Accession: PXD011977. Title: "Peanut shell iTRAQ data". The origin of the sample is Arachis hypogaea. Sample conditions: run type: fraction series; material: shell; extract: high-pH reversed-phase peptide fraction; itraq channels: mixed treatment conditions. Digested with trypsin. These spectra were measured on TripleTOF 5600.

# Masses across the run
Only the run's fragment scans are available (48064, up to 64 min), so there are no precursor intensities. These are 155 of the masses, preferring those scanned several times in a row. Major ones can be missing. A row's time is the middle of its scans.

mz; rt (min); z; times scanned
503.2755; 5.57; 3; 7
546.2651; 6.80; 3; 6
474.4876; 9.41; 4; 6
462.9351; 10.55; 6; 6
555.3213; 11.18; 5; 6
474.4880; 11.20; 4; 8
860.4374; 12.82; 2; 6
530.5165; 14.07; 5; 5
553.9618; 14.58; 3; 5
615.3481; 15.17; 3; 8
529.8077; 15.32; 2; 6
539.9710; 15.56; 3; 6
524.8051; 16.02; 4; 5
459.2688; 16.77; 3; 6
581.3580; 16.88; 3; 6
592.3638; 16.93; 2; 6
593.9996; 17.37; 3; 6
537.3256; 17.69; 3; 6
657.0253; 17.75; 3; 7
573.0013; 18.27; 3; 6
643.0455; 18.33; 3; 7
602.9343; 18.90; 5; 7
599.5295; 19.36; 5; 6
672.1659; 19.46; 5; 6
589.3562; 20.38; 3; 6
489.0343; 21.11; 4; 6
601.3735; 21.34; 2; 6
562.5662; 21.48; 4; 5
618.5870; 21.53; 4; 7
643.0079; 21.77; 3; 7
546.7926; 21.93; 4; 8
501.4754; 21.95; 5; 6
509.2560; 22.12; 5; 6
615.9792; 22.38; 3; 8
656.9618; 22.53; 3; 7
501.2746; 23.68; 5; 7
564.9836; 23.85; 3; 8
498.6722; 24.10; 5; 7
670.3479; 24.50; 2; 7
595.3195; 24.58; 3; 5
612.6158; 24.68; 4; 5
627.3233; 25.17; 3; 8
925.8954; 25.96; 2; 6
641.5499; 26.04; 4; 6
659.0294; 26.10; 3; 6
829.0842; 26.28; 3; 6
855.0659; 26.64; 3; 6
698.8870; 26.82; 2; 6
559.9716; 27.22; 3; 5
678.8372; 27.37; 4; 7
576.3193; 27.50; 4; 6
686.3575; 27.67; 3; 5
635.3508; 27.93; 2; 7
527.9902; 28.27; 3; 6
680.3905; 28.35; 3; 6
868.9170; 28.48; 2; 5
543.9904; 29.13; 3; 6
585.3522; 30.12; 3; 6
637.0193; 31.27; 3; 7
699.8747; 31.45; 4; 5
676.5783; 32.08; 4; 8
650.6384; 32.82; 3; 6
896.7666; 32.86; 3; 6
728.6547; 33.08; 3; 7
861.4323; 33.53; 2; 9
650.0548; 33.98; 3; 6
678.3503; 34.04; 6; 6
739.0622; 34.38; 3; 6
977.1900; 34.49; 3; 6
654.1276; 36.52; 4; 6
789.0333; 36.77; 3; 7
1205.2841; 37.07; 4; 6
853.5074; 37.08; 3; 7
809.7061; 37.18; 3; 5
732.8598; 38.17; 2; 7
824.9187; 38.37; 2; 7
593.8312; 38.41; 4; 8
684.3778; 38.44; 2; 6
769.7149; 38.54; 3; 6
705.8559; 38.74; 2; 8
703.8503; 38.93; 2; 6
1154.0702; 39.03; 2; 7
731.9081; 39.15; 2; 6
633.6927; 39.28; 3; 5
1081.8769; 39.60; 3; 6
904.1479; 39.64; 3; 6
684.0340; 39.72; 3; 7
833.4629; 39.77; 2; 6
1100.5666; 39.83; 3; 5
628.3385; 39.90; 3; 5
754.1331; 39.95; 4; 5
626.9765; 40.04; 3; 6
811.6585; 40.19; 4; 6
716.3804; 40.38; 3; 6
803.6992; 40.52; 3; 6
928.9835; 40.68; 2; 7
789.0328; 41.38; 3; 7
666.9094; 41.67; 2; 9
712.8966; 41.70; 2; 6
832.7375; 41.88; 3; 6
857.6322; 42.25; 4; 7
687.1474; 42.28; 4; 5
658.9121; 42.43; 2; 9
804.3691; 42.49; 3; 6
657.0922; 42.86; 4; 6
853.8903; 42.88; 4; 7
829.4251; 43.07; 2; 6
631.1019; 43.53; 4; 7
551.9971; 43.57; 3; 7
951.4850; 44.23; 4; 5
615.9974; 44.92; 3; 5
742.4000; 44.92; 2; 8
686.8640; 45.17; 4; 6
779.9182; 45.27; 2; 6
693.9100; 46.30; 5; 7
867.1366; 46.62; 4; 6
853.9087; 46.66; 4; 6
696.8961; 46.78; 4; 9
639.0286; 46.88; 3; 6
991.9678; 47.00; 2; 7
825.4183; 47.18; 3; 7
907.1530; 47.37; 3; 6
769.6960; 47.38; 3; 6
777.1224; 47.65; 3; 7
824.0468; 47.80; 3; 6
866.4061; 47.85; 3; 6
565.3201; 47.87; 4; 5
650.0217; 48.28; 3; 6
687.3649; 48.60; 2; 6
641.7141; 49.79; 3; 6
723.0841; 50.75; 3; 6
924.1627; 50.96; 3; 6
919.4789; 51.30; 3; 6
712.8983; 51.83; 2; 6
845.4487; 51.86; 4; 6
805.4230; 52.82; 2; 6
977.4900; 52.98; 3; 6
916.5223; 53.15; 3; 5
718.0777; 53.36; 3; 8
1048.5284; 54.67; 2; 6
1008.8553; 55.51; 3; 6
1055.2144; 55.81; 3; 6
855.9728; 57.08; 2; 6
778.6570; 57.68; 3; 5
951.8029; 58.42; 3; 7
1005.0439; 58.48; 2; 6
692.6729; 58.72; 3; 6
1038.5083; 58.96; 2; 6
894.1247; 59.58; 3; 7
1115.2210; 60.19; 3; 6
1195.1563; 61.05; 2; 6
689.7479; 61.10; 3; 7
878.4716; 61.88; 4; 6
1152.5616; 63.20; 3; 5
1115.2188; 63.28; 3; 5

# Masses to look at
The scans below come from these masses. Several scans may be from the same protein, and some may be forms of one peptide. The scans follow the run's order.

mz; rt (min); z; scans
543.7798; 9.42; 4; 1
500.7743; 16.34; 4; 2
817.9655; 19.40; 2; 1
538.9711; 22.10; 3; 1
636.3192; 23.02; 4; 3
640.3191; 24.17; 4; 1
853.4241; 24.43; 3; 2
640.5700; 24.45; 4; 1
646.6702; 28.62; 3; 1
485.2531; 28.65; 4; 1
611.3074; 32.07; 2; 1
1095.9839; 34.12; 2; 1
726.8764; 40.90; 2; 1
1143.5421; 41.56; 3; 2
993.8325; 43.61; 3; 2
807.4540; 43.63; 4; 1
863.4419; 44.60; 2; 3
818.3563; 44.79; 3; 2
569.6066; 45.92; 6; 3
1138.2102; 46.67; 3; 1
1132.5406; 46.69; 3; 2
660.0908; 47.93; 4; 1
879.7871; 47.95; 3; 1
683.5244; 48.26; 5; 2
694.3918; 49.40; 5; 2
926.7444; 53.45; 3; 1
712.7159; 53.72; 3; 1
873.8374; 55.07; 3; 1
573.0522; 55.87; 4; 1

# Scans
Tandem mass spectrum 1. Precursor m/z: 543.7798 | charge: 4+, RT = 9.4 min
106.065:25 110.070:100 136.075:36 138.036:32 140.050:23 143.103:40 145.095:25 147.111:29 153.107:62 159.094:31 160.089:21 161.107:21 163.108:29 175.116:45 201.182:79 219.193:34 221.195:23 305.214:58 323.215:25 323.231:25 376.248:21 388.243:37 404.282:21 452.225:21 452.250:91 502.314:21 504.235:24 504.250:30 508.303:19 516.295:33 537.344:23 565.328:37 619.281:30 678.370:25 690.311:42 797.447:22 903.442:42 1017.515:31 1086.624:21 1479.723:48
Leading candidate: [iTRAQ8plex]-M[Oxidation]IQPQTHLNVADNSGAR (confidence 99%)
Protein: Large ribosomal subunit protein uL14c (Ahy_B05g077921, A0A444Z5W7)
Explained peaks:
ion	m/z
y1	175.116
y5	504.250
y6	619.281
y7	690.311
y9	903.442
y9^2	452.225
y14	1479.723
b1	452.250
b2	565.328
a2	537.344
immonium H	110.070

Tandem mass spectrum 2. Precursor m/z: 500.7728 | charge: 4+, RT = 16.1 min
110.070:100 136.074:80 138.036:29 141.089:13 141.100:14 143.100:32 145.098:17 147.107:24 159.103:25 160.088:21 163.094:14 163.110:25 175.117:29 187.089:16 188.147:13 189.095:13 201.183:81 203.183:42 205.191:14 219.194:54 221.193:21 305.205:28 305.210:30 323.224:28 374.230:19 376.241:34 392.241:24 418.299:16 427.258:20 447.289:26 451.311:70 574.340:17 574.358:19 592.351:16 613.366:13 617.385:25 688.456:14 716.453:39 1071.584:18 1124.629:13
Leading candidate: [iTRAQ8plex]-AALGVHMSAYDEK[iTRAQ8plex] (confidence 99%)
Protein: Asparagine synthetase [glutamine-hydrolyzing] (Ahy_A07g032414, A0A444YB10)
Explained peaks:
ion	m/z
y1	451.311
b1	376.241
b2	447.289
b4	617.385
b5	716.453
b6^2	427.258
b8	1071.584
a5	688.456
immonium H	110.070
immonium Y	136.074
tag ion	305.210

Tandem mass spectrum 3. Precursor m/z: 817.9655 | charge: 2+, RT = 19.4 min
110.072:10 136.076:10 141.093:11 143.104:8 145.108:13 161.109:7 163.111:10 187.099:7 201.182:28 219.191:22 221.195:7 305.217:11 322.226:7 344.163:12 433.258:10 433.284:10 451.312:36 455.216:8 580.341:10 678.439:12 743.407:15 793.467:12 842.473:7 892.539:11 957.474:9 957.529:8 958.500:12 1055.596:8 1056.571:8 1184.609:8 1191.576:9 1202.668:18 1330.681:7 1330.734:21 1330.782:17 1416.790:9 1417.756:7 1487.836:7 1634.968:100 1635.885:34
Leading candidate: [iTRAQ8plex]-QFYVDVQK[iTRAQ8plex] (confidence 55%); or [iTRAQ8plex]-QFYVNVEK[iTRAQ8plex] (confidence 40%)
Different peptides fit this precursor.
Protein: RNA helicase (Ahy_B09g095296, A0A444XDG9), if the peptide is right
Explained peaks (first sequence):
ion	m/z
y1	451.312
y3	678.439
y4	793.467
y5	892.539
y6	1055.596
y7	1202.668
b2	580.341
b3	743.407
b4	842.473
b6	1056.571
b7	1184.609
immonium Y	136.076

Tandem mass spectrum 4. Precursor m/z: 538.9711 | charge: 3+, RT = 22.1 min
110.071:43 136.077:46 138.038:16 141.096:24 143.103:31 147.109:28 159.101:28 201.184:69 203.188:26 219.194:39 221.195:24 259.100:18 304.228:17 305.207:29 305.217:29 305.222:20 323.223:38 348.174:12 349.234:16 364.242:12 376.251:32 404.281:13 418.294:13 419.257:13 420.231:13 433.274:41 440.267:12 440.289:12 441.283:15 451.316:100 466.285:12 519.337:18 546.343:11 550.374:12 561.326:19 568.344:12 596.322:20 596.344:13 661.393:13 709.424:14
Leading candidate: no peptide assigned

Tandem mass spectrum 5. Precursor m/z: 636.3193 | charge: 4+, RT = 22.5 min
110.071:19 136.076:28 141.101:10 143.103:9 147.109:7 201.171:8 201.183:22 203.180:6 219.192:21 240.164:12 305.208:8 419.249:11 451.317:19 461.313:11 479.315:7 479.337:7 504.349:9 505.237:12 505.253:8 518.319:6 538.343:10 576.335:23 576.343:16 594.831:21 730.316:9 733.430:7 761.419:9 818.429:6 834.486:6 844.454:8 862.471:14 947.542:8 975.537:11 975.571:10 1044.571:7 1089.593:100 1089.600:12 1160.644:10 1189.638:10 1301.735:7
Leading candidate: unknown

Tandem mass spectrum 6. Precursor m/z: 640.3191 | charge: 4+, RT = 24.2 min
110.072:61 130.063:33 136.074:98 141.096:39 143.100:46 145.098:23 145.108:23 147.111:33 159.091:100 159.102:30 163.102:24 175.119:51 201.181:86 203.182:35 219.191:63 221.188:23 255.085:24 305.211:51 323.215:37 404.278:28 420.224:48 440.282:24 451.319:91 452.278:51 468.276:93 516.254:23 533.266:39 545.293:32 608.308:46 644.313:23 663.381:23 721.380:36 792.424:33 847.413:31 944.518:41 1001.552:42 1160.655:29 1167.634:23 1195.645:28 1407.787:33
Leading candidate: [iTRAQ8plex]-FITRDEEPQQYWQTAGER (confidence 90%)
Protein: Transmembrane protein (Ahy_B04g071497, A0A444ZKT9)
Explained peaks:
ion	m/z
y1	175.119
y5	533.266
y7	847.413
b1	452.278
b7	1195.645
a7	1167.634
immonium Y	136.074
immonium W	159.091
tag ion	305.211

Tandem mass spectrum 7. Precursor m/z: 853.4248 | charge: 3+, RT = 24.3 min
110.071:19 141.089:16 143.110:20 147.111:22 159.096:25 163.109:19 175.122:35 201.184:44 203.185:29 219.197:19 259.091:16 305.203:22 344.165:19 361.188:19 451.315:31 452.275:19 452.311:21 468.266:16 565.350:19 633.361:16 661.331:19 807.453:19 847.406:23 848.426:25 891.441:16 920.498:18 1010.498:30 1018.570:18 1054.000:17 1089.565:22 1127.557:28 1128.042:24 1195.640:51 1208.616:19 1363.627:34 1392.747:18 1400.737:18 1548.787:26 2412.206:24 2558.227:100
Same neutral mass as scan 6, at another charge and at about the same time. Shared peaks include that scan's b1, b7, y1 and y7.
Leading candidate: [iTRAQ8plex]-FITRDEEPQQYWQTAGER (confidence 90%)
Protein: Transmembrane protein (Ahy_B04g071497, A0A444ZKT9)
Explained peaks:
ion	m/z
y1	175.122
y3	361.188
y6	661.331
y7	847.406
y11	1363.627
y17^2	1054.000
b1	452.275
b7	1195.640
b10	1548.787
b16^2	1128.042
b5-NH3	920.498

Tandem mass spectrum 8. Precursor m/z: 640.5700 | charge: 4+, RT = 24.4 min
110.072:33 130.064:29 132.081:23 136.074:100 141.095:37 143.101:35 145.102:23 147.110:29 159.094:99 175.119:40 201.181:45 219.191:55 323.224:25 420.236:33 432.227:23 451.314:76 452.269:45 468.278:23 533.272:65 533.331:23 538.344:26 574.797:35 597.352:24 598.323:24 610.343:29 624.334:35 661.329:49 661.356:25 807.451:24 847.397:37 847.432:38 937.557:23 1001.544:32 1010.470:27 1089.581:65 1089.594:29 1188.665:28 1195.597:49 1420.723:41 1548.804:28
Leading candidate: [iTRAQ8plex]-FITRDEEPQQYWQTAGER as its M+1 isotope (confidence 98%)
Protein: Transmembrane protein (Ahy_B04g071497, A0A444ZKT9)
Explained peaks:
ion	m/z
y1	175.119
y4	432.227
y5	533.272
y6	661.329
y7	847.397
y8	1010.470
b5	937.557
b7^2	598.323
b9	1420.723
b10	1548.804
b11-H2O^2	847.432
immonium Y	136.074
immonium W	159.094

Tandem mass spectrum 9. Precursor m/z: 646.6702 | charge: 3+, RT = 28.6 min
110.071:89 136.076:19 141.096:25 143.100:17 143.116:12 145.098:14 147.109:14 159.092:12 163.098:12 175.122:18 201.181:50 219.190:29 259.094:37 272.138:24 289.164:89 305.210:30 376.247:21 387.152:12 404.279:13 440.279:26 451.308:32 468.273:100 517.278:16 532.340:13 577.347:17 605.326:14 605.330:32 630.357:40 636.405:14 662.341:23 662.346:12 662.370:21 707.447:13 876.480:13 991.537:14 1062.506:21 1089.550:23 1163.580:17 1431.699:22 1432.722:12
Leading candidate: [iTRAQ8plex]-YHGLGN[Deamidated]DFVLIDNR (confidence 98%)
Protein: diaminopimelate epimerase (Ahy_A06g026096, A0A445CJF2)
Explained peaks:
ion	m/z
y1	175.122
y2	289.164
y4	517.278
y5	630.357
y7	876.480
y8	991.537
y10	1163.580
b1	468.273
b2	605.330
b3	662.346
b7	1062.506
y2-NH3	272.138
a1	440.279
a2	577.347
immonium H	110.071
immonium Y	136.076
tag ion	305.210

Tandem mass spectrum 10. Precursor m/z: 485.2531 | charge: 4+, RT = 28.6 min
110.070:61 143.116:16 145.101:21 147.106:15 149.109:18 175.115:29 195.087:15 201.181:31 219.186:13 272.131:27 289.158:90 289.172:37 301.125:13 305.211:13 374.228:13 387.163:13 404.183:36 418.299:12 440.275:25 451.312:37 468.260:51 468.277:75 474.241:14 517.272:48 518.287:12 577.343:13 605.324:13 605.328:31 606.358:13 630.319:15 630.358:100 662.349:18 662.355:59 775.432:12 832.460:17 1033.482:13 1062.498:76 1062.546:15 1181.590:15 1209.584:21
The same neutral mass as scan 9, in a different charge state and at about the same time. Shared peaks include scan 9's b1, b2, b3, b7, y2, y4 and y5.
Leading candidate: [iTRAQ8plex]-YHGLGN[Deamidated]DFVLIDNR (confidence 95%)
Protein: diaminopimelate epimerase (Ahy_A06g026096, A0A445CJF2)
Explained peaks:
ion	m/z
y1	175.115
y2	289.158
y3	404.183
y4	517.272
y5	630.358
b1	468.277
b2	605.328
b3	662.355
b4	775.432
b5	832.460
b6^2	474.241
b7	1062.498
b8	1209.584
y2-NH3	272.131
y3-NH3	387.163
y11-NH3^2	630.319
a1	440.275
a2	577.343
int. HG	195.087
immonium H	110.070
tag ion	305.211

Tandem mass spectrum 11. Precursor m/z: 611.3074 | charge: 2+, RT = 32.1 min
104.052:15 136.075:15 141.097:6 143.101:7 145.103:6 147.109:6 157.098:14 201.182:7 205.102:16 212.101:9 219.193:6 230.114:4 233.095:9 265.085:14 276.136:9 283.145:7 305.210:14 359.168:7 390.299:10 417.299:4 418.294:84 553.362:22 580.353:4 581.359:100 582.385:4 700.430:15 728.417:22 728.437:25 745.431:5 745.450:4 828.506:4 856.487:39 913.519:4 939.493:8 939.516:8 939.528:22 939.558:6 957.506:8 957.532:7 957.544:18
Leading candidate: [iTRAQ8plex]-LYFQTMD (confidence 95%)
Protein: Catalase (Ahy_A08g037744, A0A445BRP0)
Explained peaks:
ion	m/z
y2	265.085
b1	418.294
b2	581.359
b4	856.487
b5	957.532
b5-H2O	939.528
a1	390.299
a2	553.362
a3	700.430
int. TM-CO	205.102
int. QT-H2O	212.101
int. QT	230.114
int. TM	233.095
immonium M	104.052
immonium Y	136.075
tag ion	305.210

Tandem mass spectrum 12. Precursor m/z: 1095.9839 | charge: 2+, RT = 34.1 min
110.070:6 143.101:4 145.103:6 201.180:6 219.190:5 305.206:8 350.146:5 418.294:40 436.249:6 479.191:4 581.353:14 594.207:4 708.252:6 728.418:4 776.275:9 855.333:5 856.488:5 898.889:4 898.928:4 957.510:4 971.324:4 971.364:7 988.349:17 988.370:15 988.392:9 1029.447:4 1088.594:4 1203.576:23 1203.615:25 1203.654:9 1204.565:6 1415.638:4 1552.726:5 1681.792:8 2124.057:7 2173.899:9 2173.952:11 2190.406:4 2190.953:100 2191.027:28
Compared with scan 11, this peptide measures about 969.35 Da heavier. Shared peaks include scan 11's b1, b2 and b4.
Leading candidate: [iTRAQ8plex]-LYFQTMDPDHEDNFD (confidence 99%)
Protein: Catalase (Ahy_A08g037744, A0A445BRP0)
Explained peaks:
ion	m/z
y6	776.275
y8	988.370
b1	418.294
b2	581.353
b3	728.418
b4	856.488
b6	1088.594
b7	1203.615
b10	1552.726
b11	1681.792
b12^2	898.889
b14^2	1029.447
y8-NH3	971.324
prec	2190.953
int. PDH	350.146
int. PDHEDN	708.252
immonium H	110.070

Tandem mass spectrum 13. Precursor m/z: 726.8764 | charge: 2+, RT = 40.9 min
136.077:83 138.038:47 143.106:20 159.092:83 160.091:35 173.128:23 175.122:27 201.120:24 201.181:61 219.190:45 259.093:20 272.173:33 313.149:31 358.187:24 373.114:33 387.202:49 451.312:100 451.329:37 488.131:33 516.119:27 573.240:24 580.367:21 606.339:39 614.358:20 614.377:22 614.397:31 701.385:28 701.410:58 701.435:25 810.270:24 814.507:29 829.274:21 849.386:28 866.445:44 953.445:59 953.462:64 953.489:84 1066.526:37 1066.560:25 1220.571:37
Leading candidate: SIWISYLTQADR (confidence 75%); or something else (confidence 25%)
Protein: Catalase (Ahy_A08g037744, A0A445BRP0), if the peptide is right
Explained peaks:
ion	m/z
y1	175.122
y7	866.445
y8	953.462
y9	1066.560
b2	201.120
b3	387.202
a2	173.128
immonium Y	136.077
immonium W	159.092

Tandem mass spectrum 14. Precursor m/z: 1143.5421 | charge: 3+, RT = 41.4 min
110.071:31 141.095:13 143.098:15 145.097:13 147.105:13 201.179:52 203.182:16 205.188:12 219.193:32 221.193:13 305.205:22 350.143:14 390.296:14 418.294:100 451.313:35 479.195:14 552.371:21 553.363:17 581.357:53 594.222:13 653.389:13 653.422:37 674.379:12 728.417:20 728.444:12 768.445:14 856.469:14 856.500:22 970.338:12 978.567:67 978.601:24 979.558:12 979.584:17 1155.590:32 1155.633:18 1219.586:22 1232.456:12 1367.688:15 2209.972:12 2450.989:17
Compared with scan 12, this peptide measures about 1237.65 Da heavier. Recurring here: scan 12's b1, b2, b3 and b4.
Leading candidate: [iTRAQ8plex]-LYFQTM[Oxidation]DPDHEDNFDFDPLDTTK[iTRAQ8plex] (confidence 90%)
Protein: Catalase (Ahy_A08g037744, A0A445BRP0)
Explained peaks:
ion	m/z
y1	451.313
y2	552.371
y3	653.422
y4	768.445
y6	978.567
y16	2209.972
b1	418.294
b2	581.357
b3	728.417
b4	856.500
b7	1219.586
b17	2450.989
b7-CH4SO	1155.590
a1	390.296
a2	553.363
int. PDH	350.143
immonium H	110.071

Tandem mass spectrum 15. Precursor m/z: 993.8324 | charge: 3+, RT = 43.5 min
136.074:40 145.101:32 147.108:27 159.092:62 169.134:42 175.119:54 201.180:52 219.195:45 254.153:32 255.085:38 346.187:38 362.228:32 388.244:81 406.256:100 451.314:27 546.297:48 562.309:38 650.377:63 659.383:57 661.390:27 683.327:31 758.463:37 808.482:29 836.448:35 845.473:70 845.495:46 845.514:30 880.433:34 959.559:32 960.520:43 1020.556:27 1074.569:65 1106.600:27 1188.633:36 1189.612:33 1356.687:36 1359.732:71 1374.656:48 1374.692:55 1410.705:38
Leading candidate: [iTRAQ8plex]-TPFWTTNSGNPVWNNNSVLTVGNR (confidence 90%)
Protein: Catalase (Ahy_A08g037744, A0A445BRP0)
Explained peaks:
ion	m/z
y1	175.119
y3	346.187
y5	546.297
y6	659.383
y7	758.463
y8	845.495
b1	406.256
b3	650.377
b4	836.448
b10	1410.705
y12-NH3	1356.687
b6-H2O	1020.556
immonium W	159.092

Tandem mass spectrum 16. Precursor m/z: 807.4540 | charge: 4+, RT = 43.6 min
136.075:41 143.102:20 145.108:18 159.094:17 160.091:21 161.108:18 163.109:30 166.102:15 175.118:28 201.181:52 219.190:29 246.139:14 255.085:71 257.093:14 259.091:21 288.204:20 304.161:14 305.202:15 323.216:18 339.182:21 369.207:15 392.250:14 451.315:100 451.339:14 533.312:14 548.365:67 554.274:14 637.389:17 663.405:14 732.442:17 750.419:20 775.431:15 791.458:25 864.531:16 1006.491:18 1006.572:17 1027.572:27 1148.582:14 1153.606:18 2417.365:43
Leading candidate: not identified

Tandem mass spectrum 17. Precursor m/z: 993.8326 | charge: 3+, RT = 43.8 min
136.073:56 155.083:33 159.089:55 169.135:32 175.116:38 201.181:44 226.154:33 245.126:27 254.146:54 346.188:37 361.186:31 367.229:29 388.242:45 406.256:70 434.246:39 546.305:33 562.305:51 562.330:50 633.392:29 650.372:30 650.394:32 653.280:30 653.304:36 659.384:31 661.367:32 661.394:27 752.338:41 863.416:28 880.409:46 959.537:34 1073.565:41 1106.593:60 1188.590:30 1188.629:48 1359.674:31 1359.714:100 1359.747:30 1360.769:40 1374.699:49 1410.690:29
The same precursor as scan 15 and at about the same time. The peaks in common include that scan's b1, b3, b10, y1, y3, y5 and y6.
Leading candidate: [iTRAQ8plex]-TPFWTTNSGNPVWNNNSVLTVGNR (confidence 90%)
Protein: Catalase (Ahy_A08g037744, A0A445BRP0)
Explained peaks:
ion	m/z
y1	175.116
y3	346.188
y5	546.305
y6	659.384
y9	959.537
y10	1073.565
b1	406.256
b3	650.372
b10	1410.690
immonium W	159.089

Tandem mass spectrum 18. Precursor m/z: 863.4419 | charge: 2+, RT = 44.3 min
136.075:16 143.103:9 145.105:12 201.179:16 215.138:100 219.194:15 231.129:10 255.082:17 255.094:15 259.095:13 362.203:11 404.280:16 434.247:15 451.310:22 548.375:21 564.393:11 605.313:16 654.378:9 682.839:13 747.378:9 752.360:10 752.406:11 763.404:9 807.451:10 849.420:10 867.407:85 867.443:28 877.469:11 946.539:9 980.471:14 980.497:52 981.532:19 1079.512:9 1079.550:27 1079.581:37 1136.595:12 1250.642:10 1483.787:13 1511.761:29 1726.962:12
Leading candidate: [iTRAQ8plex]-EGNFDLVGNNFPV (confidence 99%)
Protein: Catalase (Ahy_A08g037744, A0A445BRP0)
Explained peaks:
ion	m/z
y2	215.138
y3	362.203
b1	434.247
b3	605.313
b5	867.407
b6	980.497
b7	1079.581
b8	1136.595
b9	1250.642
b11	1511.761
b5-H2O	849.420

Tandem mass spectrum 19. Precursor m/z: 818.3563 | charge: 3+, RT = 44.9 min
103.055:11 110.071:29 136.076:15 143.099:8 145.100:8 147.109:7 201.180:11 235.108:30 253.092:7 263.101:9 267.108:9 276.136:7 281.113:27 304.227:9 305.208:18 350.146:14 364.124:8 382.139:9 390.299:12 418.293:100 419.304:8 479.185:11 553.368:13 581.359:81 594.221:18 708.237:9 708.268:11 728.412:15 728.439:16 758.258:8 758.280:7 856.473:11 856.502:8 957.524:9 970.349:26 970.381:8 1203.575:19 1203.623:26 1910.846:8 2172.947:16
Compared with scan 12, this peptide measures about 262.09 Da heavier. Recurring here: scan 12's b1, b2, b4 and b7.
Leading candidate: [iTRAQ8plex]-LYFQTMDPDHEDNFDFD (confidence 99%)
Protein: Catalase (Ahy_A08g037744, A0A445BRP0)
Explained peaks:
ion	m/z
y2	281.113
b1	418.293
b2	581.359
b3	728.439
b4	856.473
b5	957.524
b7	1203.623
b13	1910.846
b15	2172.947
y2-H2O	263.101
a1	390.299
a2	553.368
int. DH	253.092
int. HE	267.108
int. FQ	276.136
int. PDH	350.146
int. PDHE	479.185
immonium H	110.071
immonium Y	136.076

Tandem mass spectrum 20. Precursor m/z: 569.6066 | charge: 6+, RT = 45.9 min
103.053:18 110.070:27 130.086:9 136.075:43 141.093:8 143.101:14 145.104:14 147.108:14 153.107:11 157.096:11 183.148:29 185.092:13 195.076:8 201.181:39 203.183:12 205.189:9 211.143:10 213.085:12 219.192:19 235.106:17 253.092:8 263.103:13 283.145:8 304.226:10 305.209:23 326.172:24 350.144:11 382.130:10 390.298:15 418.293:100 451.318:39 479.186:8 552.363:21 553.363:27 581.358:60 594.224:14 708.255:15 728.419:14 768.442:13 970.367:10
Relative to scan 14, the neutral mass is about 16.01 Da lighter. The peaks in common include that scan's b1, b2, b3, y1, y2 and y4.
Leading candidate: [iTRAQ8plex]-LYFQTMDPDHEDNFDFDPLDTTK[iTRAQ8plex] (confidence 90%)
Protein: Catalase (Ahy_A08g037744, A0A445BRP0)
Explained peaks:
ion	m/z
y1	451.318
y2	552.363
y4	768.442
b1	418.293
b2	581.358
b3	728.419
a1	390.298
a2	553.363
int. PL-CO	183.148
int. DP-CO	185.092
int. PL	211.143
int. DP	213.085
int. FD-CO	235.106
int. DH	253.092
int. FD	263.103
int. DPL	326.172
int. PDH	350.144
int. PDHE	479.186
int. PDHEDN	708.255
immonium H	110.070
immonium Y	136.075
tag ion	305.209

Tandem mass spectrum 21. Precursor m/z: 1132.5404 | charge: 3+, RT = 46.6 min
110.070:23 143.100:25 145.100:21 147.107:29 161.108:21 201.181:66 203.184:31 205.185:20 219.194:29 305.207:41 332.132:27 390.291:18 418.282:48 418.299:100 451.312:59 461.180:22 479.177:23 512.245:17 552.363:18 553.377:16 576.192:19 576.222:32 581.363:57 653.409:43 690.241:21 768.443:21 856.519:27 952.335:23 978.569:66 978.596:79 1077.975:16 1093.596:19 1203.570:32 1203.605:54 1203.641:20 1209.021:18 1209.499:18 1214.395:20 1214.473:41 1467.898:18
Leading candidate: [iTRAQ8plex]-LYFQTMDPDHEDN[Ammonia-loss]FDFDPLDTTK[iTRAQ8plex] (confidence 35%); or something else (confidence 65%)
Protein: Catalase (Ahy_A08g037744, A0A445BRP0), if the peptide is right
Explained peaks:
ion	m/z
y1	451.312
y2	552.363
y3	653.409
y4	768.443
y6	978.569
y7	1093.596
b1	418.299
b2	581.363
b7	1203.605
b17^2	1209.499
immonium H	110.070

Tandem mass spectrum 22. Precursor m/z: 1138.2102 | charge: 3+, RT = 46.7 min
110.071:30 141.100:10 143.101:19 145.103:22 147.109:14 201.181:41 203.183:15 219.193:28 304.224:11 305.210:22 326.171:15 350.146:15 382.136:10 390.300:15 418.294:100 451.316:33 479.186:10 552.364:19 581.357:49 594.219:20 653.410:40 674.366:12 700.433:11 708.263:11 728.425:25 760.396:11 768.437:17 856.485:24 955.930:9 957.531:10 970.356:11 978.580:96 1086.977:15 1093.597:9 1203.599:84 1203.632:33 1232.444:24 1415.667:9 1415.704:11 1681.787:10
The same neutral mass as scan 20, at another charge. Recurring here: scan 20's b1, b2, b3, y1, y2 and y4.
Leading candidate: [iTRAQ8plex]-LYFQTMDPDHEDNFDFDPLDTTK[iTRAQ8plex] (confidence 99%)
Protein: Catalase (Ahy_A08g037744, A0A445BRP0)
Explained peaks:
ion	m/z
y1	451.316
y2	552.364
y3	653.410
y4	768.437
y6	978.580
y7	1093.597
b1	418.294
b2	581.357
b3	728.425
b4	856.485
b5	957.531
b7	1203.599
b9	1415.667
b11	1681.787
b13^2	955.930
b15^2	1086.977
a1	390.300
a3	700.433
int. DPL	326.171
int. PDH	350.146
int. DHE	382.136
int. PDHE	479.186
immonium H	110.071
tag ion	305.210

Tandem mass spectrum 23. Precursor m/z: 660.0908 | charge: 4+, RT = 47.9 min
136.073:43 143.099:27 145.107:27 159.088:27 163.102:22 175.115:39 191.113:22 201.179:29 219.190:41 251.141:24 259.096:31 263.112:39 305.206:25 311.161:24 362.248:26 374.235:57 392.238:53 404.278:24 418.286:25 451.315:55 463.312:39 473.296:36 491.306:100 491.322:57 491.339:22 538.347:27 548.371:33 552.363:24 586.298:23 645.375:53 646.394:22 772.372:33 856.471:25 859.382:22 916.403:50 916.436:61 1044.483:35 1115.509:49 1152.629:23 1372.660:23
Leading candidate: [iTRAQ8plex]-SVPGFSSSVISGLAQGSGEYFTR (confidence 99%)
Protein: Peptidase A1 domain-containing protein (Ahy_B06g081477, A0A444YLF2)
Explained peaks:
ion	m/z
y4	586.298
y6	772.372
y7	859.382
y8	916.403
y9	1044.483
y10	1115.509
y13	1372.660
b1	392.238
b2	491.306
b4	645.375
b9	1152.629
b2-H2O	473.296
a2	463.312
immonium Y	136.073

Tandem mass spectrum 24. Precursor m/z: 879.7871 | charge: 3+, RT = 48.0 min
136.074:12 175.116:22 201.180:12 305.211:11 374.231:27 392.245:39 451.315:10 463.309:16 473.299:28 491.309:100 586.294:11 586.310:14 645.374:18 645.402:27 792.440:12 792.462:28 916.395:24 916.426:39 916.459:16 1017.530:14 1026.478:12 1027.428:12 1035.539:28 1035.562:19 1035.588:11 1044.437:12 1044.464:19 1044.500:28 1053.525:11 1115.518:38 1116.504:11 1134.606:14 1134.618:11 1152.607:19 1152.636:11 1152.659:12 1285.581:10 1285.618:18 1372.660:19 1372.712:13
Same neutral mass as scan 23, in a different charge state and at about the same time. Shared peaks include that scan's b1, b2, b9, y4, y9, y10 and y13.
Leading candidate: [iTRAQ8plex]-SVPGFSSSVISGLAQGSGEYFTR (confidence 99%)
Protein: Peptidase A1 domain-containing protein (Ahy_B06g081477, A0A444YLF2)
Explained peaks:
ion	m/z
y1	175.116
y4	586.294
y8	916.426
y9	1044.464
y10	1115.518
y12	1285.618
y13	1372.660
b1	392.245
b2	491.309
b5	792.462
b9	1152.607
y9-H2O	1026.478
y9-NH3	1027.428
b2-H2O	473.299
b8-H2O	1035.539
b9-H2O	1134.606
a2	463.309
immonium Y	136.074
tag ion	305.211

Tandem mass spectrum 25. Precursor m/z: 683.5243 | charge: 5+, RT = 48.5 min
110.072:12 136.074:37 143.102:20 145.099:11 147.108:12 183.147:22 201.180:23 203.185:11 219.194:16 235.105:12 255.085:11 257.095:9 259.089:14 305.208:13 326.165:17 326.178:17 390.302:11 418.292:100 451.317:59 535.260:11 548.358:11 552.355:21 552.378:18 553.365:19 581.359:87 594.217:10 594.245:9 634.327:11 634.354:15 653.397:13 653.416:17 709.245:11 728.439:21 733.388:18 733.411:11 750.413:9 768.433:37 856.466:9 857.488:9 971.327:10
Leading candidate: [iTRAQ8plex]-LYFQTMDPDHEDNFDFDPLDTTK[iTRAQ8plex] as its M+1 isotope (confidence 45%); or [iTRAQ8plex]-LYFQTMDPDHEDN[Deamidated]FDFDPLDTTK[iTRAQ8plex] (confidence 35%); or [iTRAQ8plex]-LYFQ[Deamidated]TMDPDHEDNFDFDPLDTTK[iTRAQ8plex] (confidence 5%); or something else (confidence 15%)
Protein: Catalase (Ahy_A08g037744, A0A445BRP0)
Explained peaks (first sequence):
ion	m/z
y1	451.317
y2	552.355
y3	653.416
y4	768.433
b1	418.292
b2	581.359
b3	728.439
a1	390.302
a2	553.365
int. PDHED	594.217
immonium H	110.072
immonium Y	136.074

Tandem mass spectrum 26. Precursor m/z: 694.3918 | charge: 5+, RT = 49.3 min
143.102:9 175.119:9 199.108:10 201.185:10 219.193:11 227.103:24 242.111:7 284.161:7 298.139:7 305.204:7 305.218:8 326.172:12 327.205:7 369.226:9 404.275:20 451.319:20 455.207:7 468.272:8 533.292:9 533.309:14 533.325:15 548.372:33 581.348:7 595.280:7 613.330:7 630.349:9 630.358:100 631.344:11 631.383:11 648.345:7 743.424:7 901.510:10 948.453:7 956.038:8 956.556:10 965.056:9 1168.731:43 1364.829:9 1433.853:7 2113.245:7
Leading candidate: [iTRAQ8plex]-VFAGGK[iTRAQ8plex]PVSFTAASLAPEVESAIPSGLTR (confidence 90%)
Protein: Glycine cleavage system P protein (Ahy_B06g085827, A0A444YVR3)
Explained peaks:
ion	m/z
y1	175.119
y5	533.309
y6	630.358
y9	901.510
b6	1168.731
b14^2	965.056
b16	2113.245
y6-NH3	613.330
int. PE-CO	199.108
int. PE	227.103
int. PVS	284.161
int. APE	298.139
int. PEV	326.172

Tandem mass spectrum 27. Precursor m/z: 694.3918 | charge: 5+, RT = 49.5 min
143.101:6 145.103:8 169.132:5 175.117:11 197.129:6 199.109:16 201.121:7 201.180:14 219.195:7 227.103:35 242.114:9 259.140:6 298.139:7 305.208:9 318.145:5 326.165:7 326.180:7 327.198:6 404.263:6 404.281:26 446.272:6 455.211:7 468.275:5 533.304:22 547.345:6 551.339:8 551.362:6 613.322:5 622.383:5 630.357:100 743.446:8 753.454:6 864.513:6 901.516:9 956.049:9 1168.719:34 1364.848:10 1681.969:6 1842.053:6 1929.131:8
The same precursor as scan 26 and at about the same time. Recurring here: scan 26's b6, y1, y5, y6 and y9.
Leading candidate: [iTRAQ8plex]-VFAGGK[iTRAQ8plex]PVSFTAASLAPEVESAIPSGLTR (confidence 90%)
Protein: Glycine cleavage system P protein (Ahy_B06g085827, A0A444YVR3)
Explained peaks:
ion	m/z
y1	175.117
y4	446.272
y5	533.304
y6	630.357
y7	743.446
y9	901.516
b1	404.281
b2	551.339
b3	622.383
b6	1168.719
b8	1364.848
b13	1842.053
b14	1929.131
y2-NH3	259.140
y6-NH3	613.322
b11-H2O	1681.969
b14-H2O^2	956.049
int. PV-CO	169.132
int. PV	197.129
int. PE-CO	199.109
int. SL	201.121
int. PE	227.103
int. PSG	242.114
int. APE	298.139
int. PEVE	455.211

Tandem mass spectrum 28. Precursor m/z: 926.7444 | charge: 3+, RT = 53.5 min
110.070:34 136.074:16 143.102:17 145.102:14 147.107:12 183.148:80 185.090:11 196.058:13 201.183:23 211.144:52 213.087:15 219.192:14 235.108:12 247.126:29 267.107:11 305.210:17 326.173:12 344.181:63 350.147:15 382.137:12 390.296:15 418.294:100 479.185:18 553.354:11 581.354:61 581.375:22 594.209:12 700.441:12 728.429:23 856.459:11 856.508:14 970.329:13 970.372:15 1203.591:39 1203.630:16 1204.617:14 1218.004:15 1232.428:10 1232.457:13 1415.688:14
Against scan 19, this peptide measures about 325.16 Da heavier. Shared peaks include scan 19's b1, b2 and b3.
Leading candidate: [iTRAQ8plex]-LYFQTMDPDHEDNFDFDPLD (confidence 90%)
Protein: Catalase (Ahy_A08g037744, A0A445BRP0)
Explained peaks:
ion	m/z
y2	247.126
y3	344.181
b1	418.294
b2	581.354
b3	728.429
b7	1203.591
b9	1415.688
b17^2	1218.004
y3-H2O	326.173
a1	390.296
a2	553.354
a3	700.441
int. PL-CO	183.148
int. DP-CO	185.090
int. PL	211.144
int. DP	213.087
int. HE	267.107
int. PDHE	479.185
int. PDHED	594.209
immonium H	110.070
immonium Y	136.074
tag ion	305.210

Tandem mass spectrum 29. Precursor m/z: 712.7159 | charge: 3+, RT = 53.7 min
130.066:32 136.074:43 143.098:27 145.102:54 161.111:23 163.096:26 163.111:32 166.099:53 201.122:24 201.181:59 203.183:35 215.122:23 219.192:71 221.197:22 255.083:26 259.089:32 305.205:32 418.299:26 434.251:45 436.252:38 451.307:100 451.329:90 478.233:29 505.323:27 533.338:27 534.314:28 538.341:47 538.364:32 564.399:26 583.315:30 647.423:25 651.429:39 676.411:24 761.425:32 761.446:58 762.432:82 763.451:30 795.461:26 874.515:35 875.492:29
Leading candidate: [iTRAQ8plex]-MFVLDEADEMLSK[iTRAQ8plex] (confidence 90%)
Protein: a variant or close relative of RNA helicase (Ahy_B09g095296, A0A444XDG9)
Explained peaks:
ion	m/z
y1	451.307
y2	538.341
y3	651.429
b1	436.252
b2	583.315
b4	795.461

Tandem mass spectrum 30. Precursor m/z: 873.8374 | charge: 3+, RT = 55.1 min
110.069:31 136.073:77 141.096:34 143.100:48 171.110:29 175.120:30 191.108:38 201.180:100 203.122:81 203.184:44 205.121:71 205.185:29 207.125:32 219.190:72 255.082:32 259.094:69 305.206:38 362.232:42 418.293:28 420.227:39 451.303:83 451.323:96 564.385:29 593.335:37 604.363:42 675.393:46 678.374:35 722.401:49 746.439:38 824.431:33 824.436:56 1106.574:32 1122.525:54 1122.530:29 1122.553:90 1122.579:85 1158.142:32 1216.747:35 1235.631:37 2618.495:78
Leading candidate: [iTRAQ8plex]-GLEAAMNDLALITGQRPIK[iTRAQ8plex] (confidence 90%)
Protein: Large ribosomal subunit protein uL5c (Ahy_A04g018107, A0A445DCY2)
Explained peaks:
ion	m/z
y1	451.323
y8	1216.747
b1	362.232
b3	604.363
b4	675.393
b5	746.439

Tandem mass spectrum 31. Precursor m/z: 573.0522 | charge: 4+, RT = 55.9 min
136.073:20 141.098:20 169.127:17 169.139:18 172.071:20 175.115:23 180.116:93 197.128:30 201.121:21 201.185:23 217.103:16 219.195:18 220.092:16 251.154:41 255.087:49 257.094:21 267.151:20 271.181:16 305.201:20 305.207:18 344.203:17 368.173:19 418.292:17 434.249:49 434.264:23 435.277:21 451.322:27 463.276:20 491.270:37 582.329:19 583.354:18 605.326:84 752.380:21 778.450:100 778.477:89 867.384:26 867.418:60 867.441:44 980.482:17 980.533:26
Compared with scan 18, the neutral mass is about 563.31 Da heavier. Shared peaks include scan 18's b1, b3, b5 and b6. Shifted by that mass: scan 18's y2 to 778.450 (y6 here).
Leading candidate: [iTRAQ8plex]-EGNFDLVGNNFPVFFIR (confidence 99%)
Protein: Catalase (Ahy_A08g037744, A0A445BRP0)
Explained peaks:
ion	m/z
y1	175.115
y3	435.277
y4	582.329
y6	778.450
y7^2	463.276
b1	434.249
b2	491.270
b3	605.326
b4	752.380
b5	867.418
b6	980.482
y2-NH3	271.181
tag ion	305.207

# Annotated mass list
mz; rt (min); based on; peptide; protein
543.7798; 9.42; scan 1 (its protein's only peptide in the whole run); [iTRAQ8plex]-M[Oxidation]IQPQTHLNVADNSGAR; Large ribosomal subunit protein uL14c (A0A444Z5W7) (rests on one peptide)
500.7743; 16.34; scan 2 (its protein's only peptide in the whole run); [iTRAQ8plex]-AALGVHMSAYDEK[iTRAQ8plex]; Asparagine synthetase [glutamine-hydrolyzing] (A0A444YB10) (rests on one peptide)
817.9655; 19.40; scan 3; [iTRAQ8plex]-QFYVDVQK[iTRAQ8plex] (uncertain); RNA helicase (A0A444XDG9), if the peptide is right
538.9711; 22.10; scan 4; not assigned; -
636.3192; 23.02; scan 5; not assigned; -
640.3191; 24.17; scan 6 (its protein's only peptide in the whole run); [iTRAQ8plex]-FITRDEEPQQYWQTAGER; Transmembrane protein (A0A444ZKT9) (rests on one peptide)
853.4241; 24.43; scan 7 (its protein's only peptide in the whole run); [iTRAQ8plex]-FITRDEEPQQYWQTAGER; Transmembrane protein (A0A444ZKT9) (rests on one peptide)
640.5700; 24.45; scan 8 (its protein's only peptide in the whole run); [iTRAQ8plex]-FITRDEEPQQYWQTAGER as its M+1 isotope; Transmembrane protein (A0A444ZKT9) (rests on one peptide)
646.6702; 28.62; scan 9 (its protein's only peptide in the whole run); [iTRAQ8plex]-YHGLGN[Deamidated]DFVLIDNR; diaminopimelate epimerase (A0A445CJF2) (rests on one peptide)
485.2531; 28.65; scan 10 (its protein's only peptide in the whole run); [iTRAQ8plex]-YHGLGN[Deamidated]DFVLIDNR; diaminopimelate epimerase (A0A445CJF2) (rests on one peptide)
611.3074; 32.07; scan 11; [iTRAQ8plex]-LYFQTMD; Catalase (A0A445BRP0)
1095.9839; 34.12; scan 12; [iTRAQ8plex]-LYFQTMDPDHEDNFD; Catalase (A0A445BRP0)
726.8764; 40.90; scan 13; SIWISYLTQADR (uncertain); Catalase (A0A445BRP0), if the peptide is right
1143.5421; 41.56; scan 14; [iTRAQ8plex]-LYFQTM[Oxidation]DPDHEDNFDFDPLDTTK[iTRAQ8plex]; Catalase (A0A445BRP0)
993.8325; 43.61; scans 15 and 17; [iTRAQ8plex]-TPFWTTNSGNPVWNNNSVLTVGNR; Catalase (A0A445BRP0)
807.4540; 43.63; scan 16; not assigned; -
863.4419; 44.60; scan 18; [iTRAQ8plex]-EGNFDLVGNNFPV; Catalase (A0A445BRP0)
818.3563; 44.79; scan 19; [iTRAQ8plex]-LYFQTMDPDHEDNFDFD; Catalase (A0A445BRP0)
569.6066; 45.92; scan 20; [iTRAQ8plex]-LYFQTMDPDHEDNFDFDPLDTTK[iTRAQ8plex]; Catalase (A0A445BRP0)
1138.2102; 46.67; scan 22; [iTRAQ8plex]-LYFQTMDPDHEDNFDFDPLDTTK[iTRAQ8plex]; Catalase (A0A445BRP0)
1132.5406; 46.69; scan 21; [iTRAQ8plex]-LYFQTMDPDHEDN[Ammonia-loss]FDFDPLDTTK[iTRAQ8plex] (only a guess); Catalase (A0A445BRP0), if the peptide is right
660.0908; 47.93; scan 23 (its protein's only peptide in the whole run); [iTRAQ8plex]-SVPGFSSSVISGLAQGSGEYFTR; Peptidase A1 domain-containing protein (A0A444YLF2) (rests on one peptide)
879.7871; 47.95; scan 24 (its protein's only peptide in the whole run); [iTRAQ8plex]-SVPGFSSSVISGLAQGSGEYFTR; Peptidase A1 domain-containing protein (A0A444YLF2) (rests on one peptide)
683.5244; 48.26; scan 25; [iTRAQ8plex]-LYFQTMDPDHEDNFDFDPLDTTK[iTRAQ8plex] as its M+1 isotope (modification uncertain); Catalase (A0A445BRP0)
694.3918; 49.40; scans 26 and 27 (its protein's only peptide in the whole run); [iTRAQ8plex]-VFAGGK[iTRAQ8plex]PVSFTAASLAPEVESAIPSGLTR; Glycine cleavage system P protein (A0A444YVR3) (rests on one peptide)
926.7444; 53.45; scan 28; [iTRAQ8plex]-LYFQTMDPDHEDNFDFDPLD; Catalase (A0A445BRP0)
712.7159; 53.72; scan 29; [iTRAQ8plex]-MFVLDEADEMLSK[iTRAQ8plex]; a variant or close relative of RNA helicase (A0A444XDG9)
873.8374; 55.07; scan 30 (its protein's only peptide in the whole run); [iTRAQ8plex]-GLEAAMNDLALITGQRPIK[iTRAQ8plex]; Large ribosomal subunit protein uL5c (A0A445DCY2) (rests on one peptide)
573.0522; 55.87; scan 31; [iTRAQ8plex]-EGNFDLVGNNFPVFFIR; Catalase (A0A445BRP0)

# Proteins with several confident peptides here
- Scans 11, 12, 14, 15, 17, 18, 19, 20, 22, 25, 28 and 31: 8 peptides of Catalase (Ahy_A08g037744, A0A445BRP0). These scans cover residues 14-37, 130-146 and 269-291 of its 491 residues. Scans 13 and 21 may belong here too.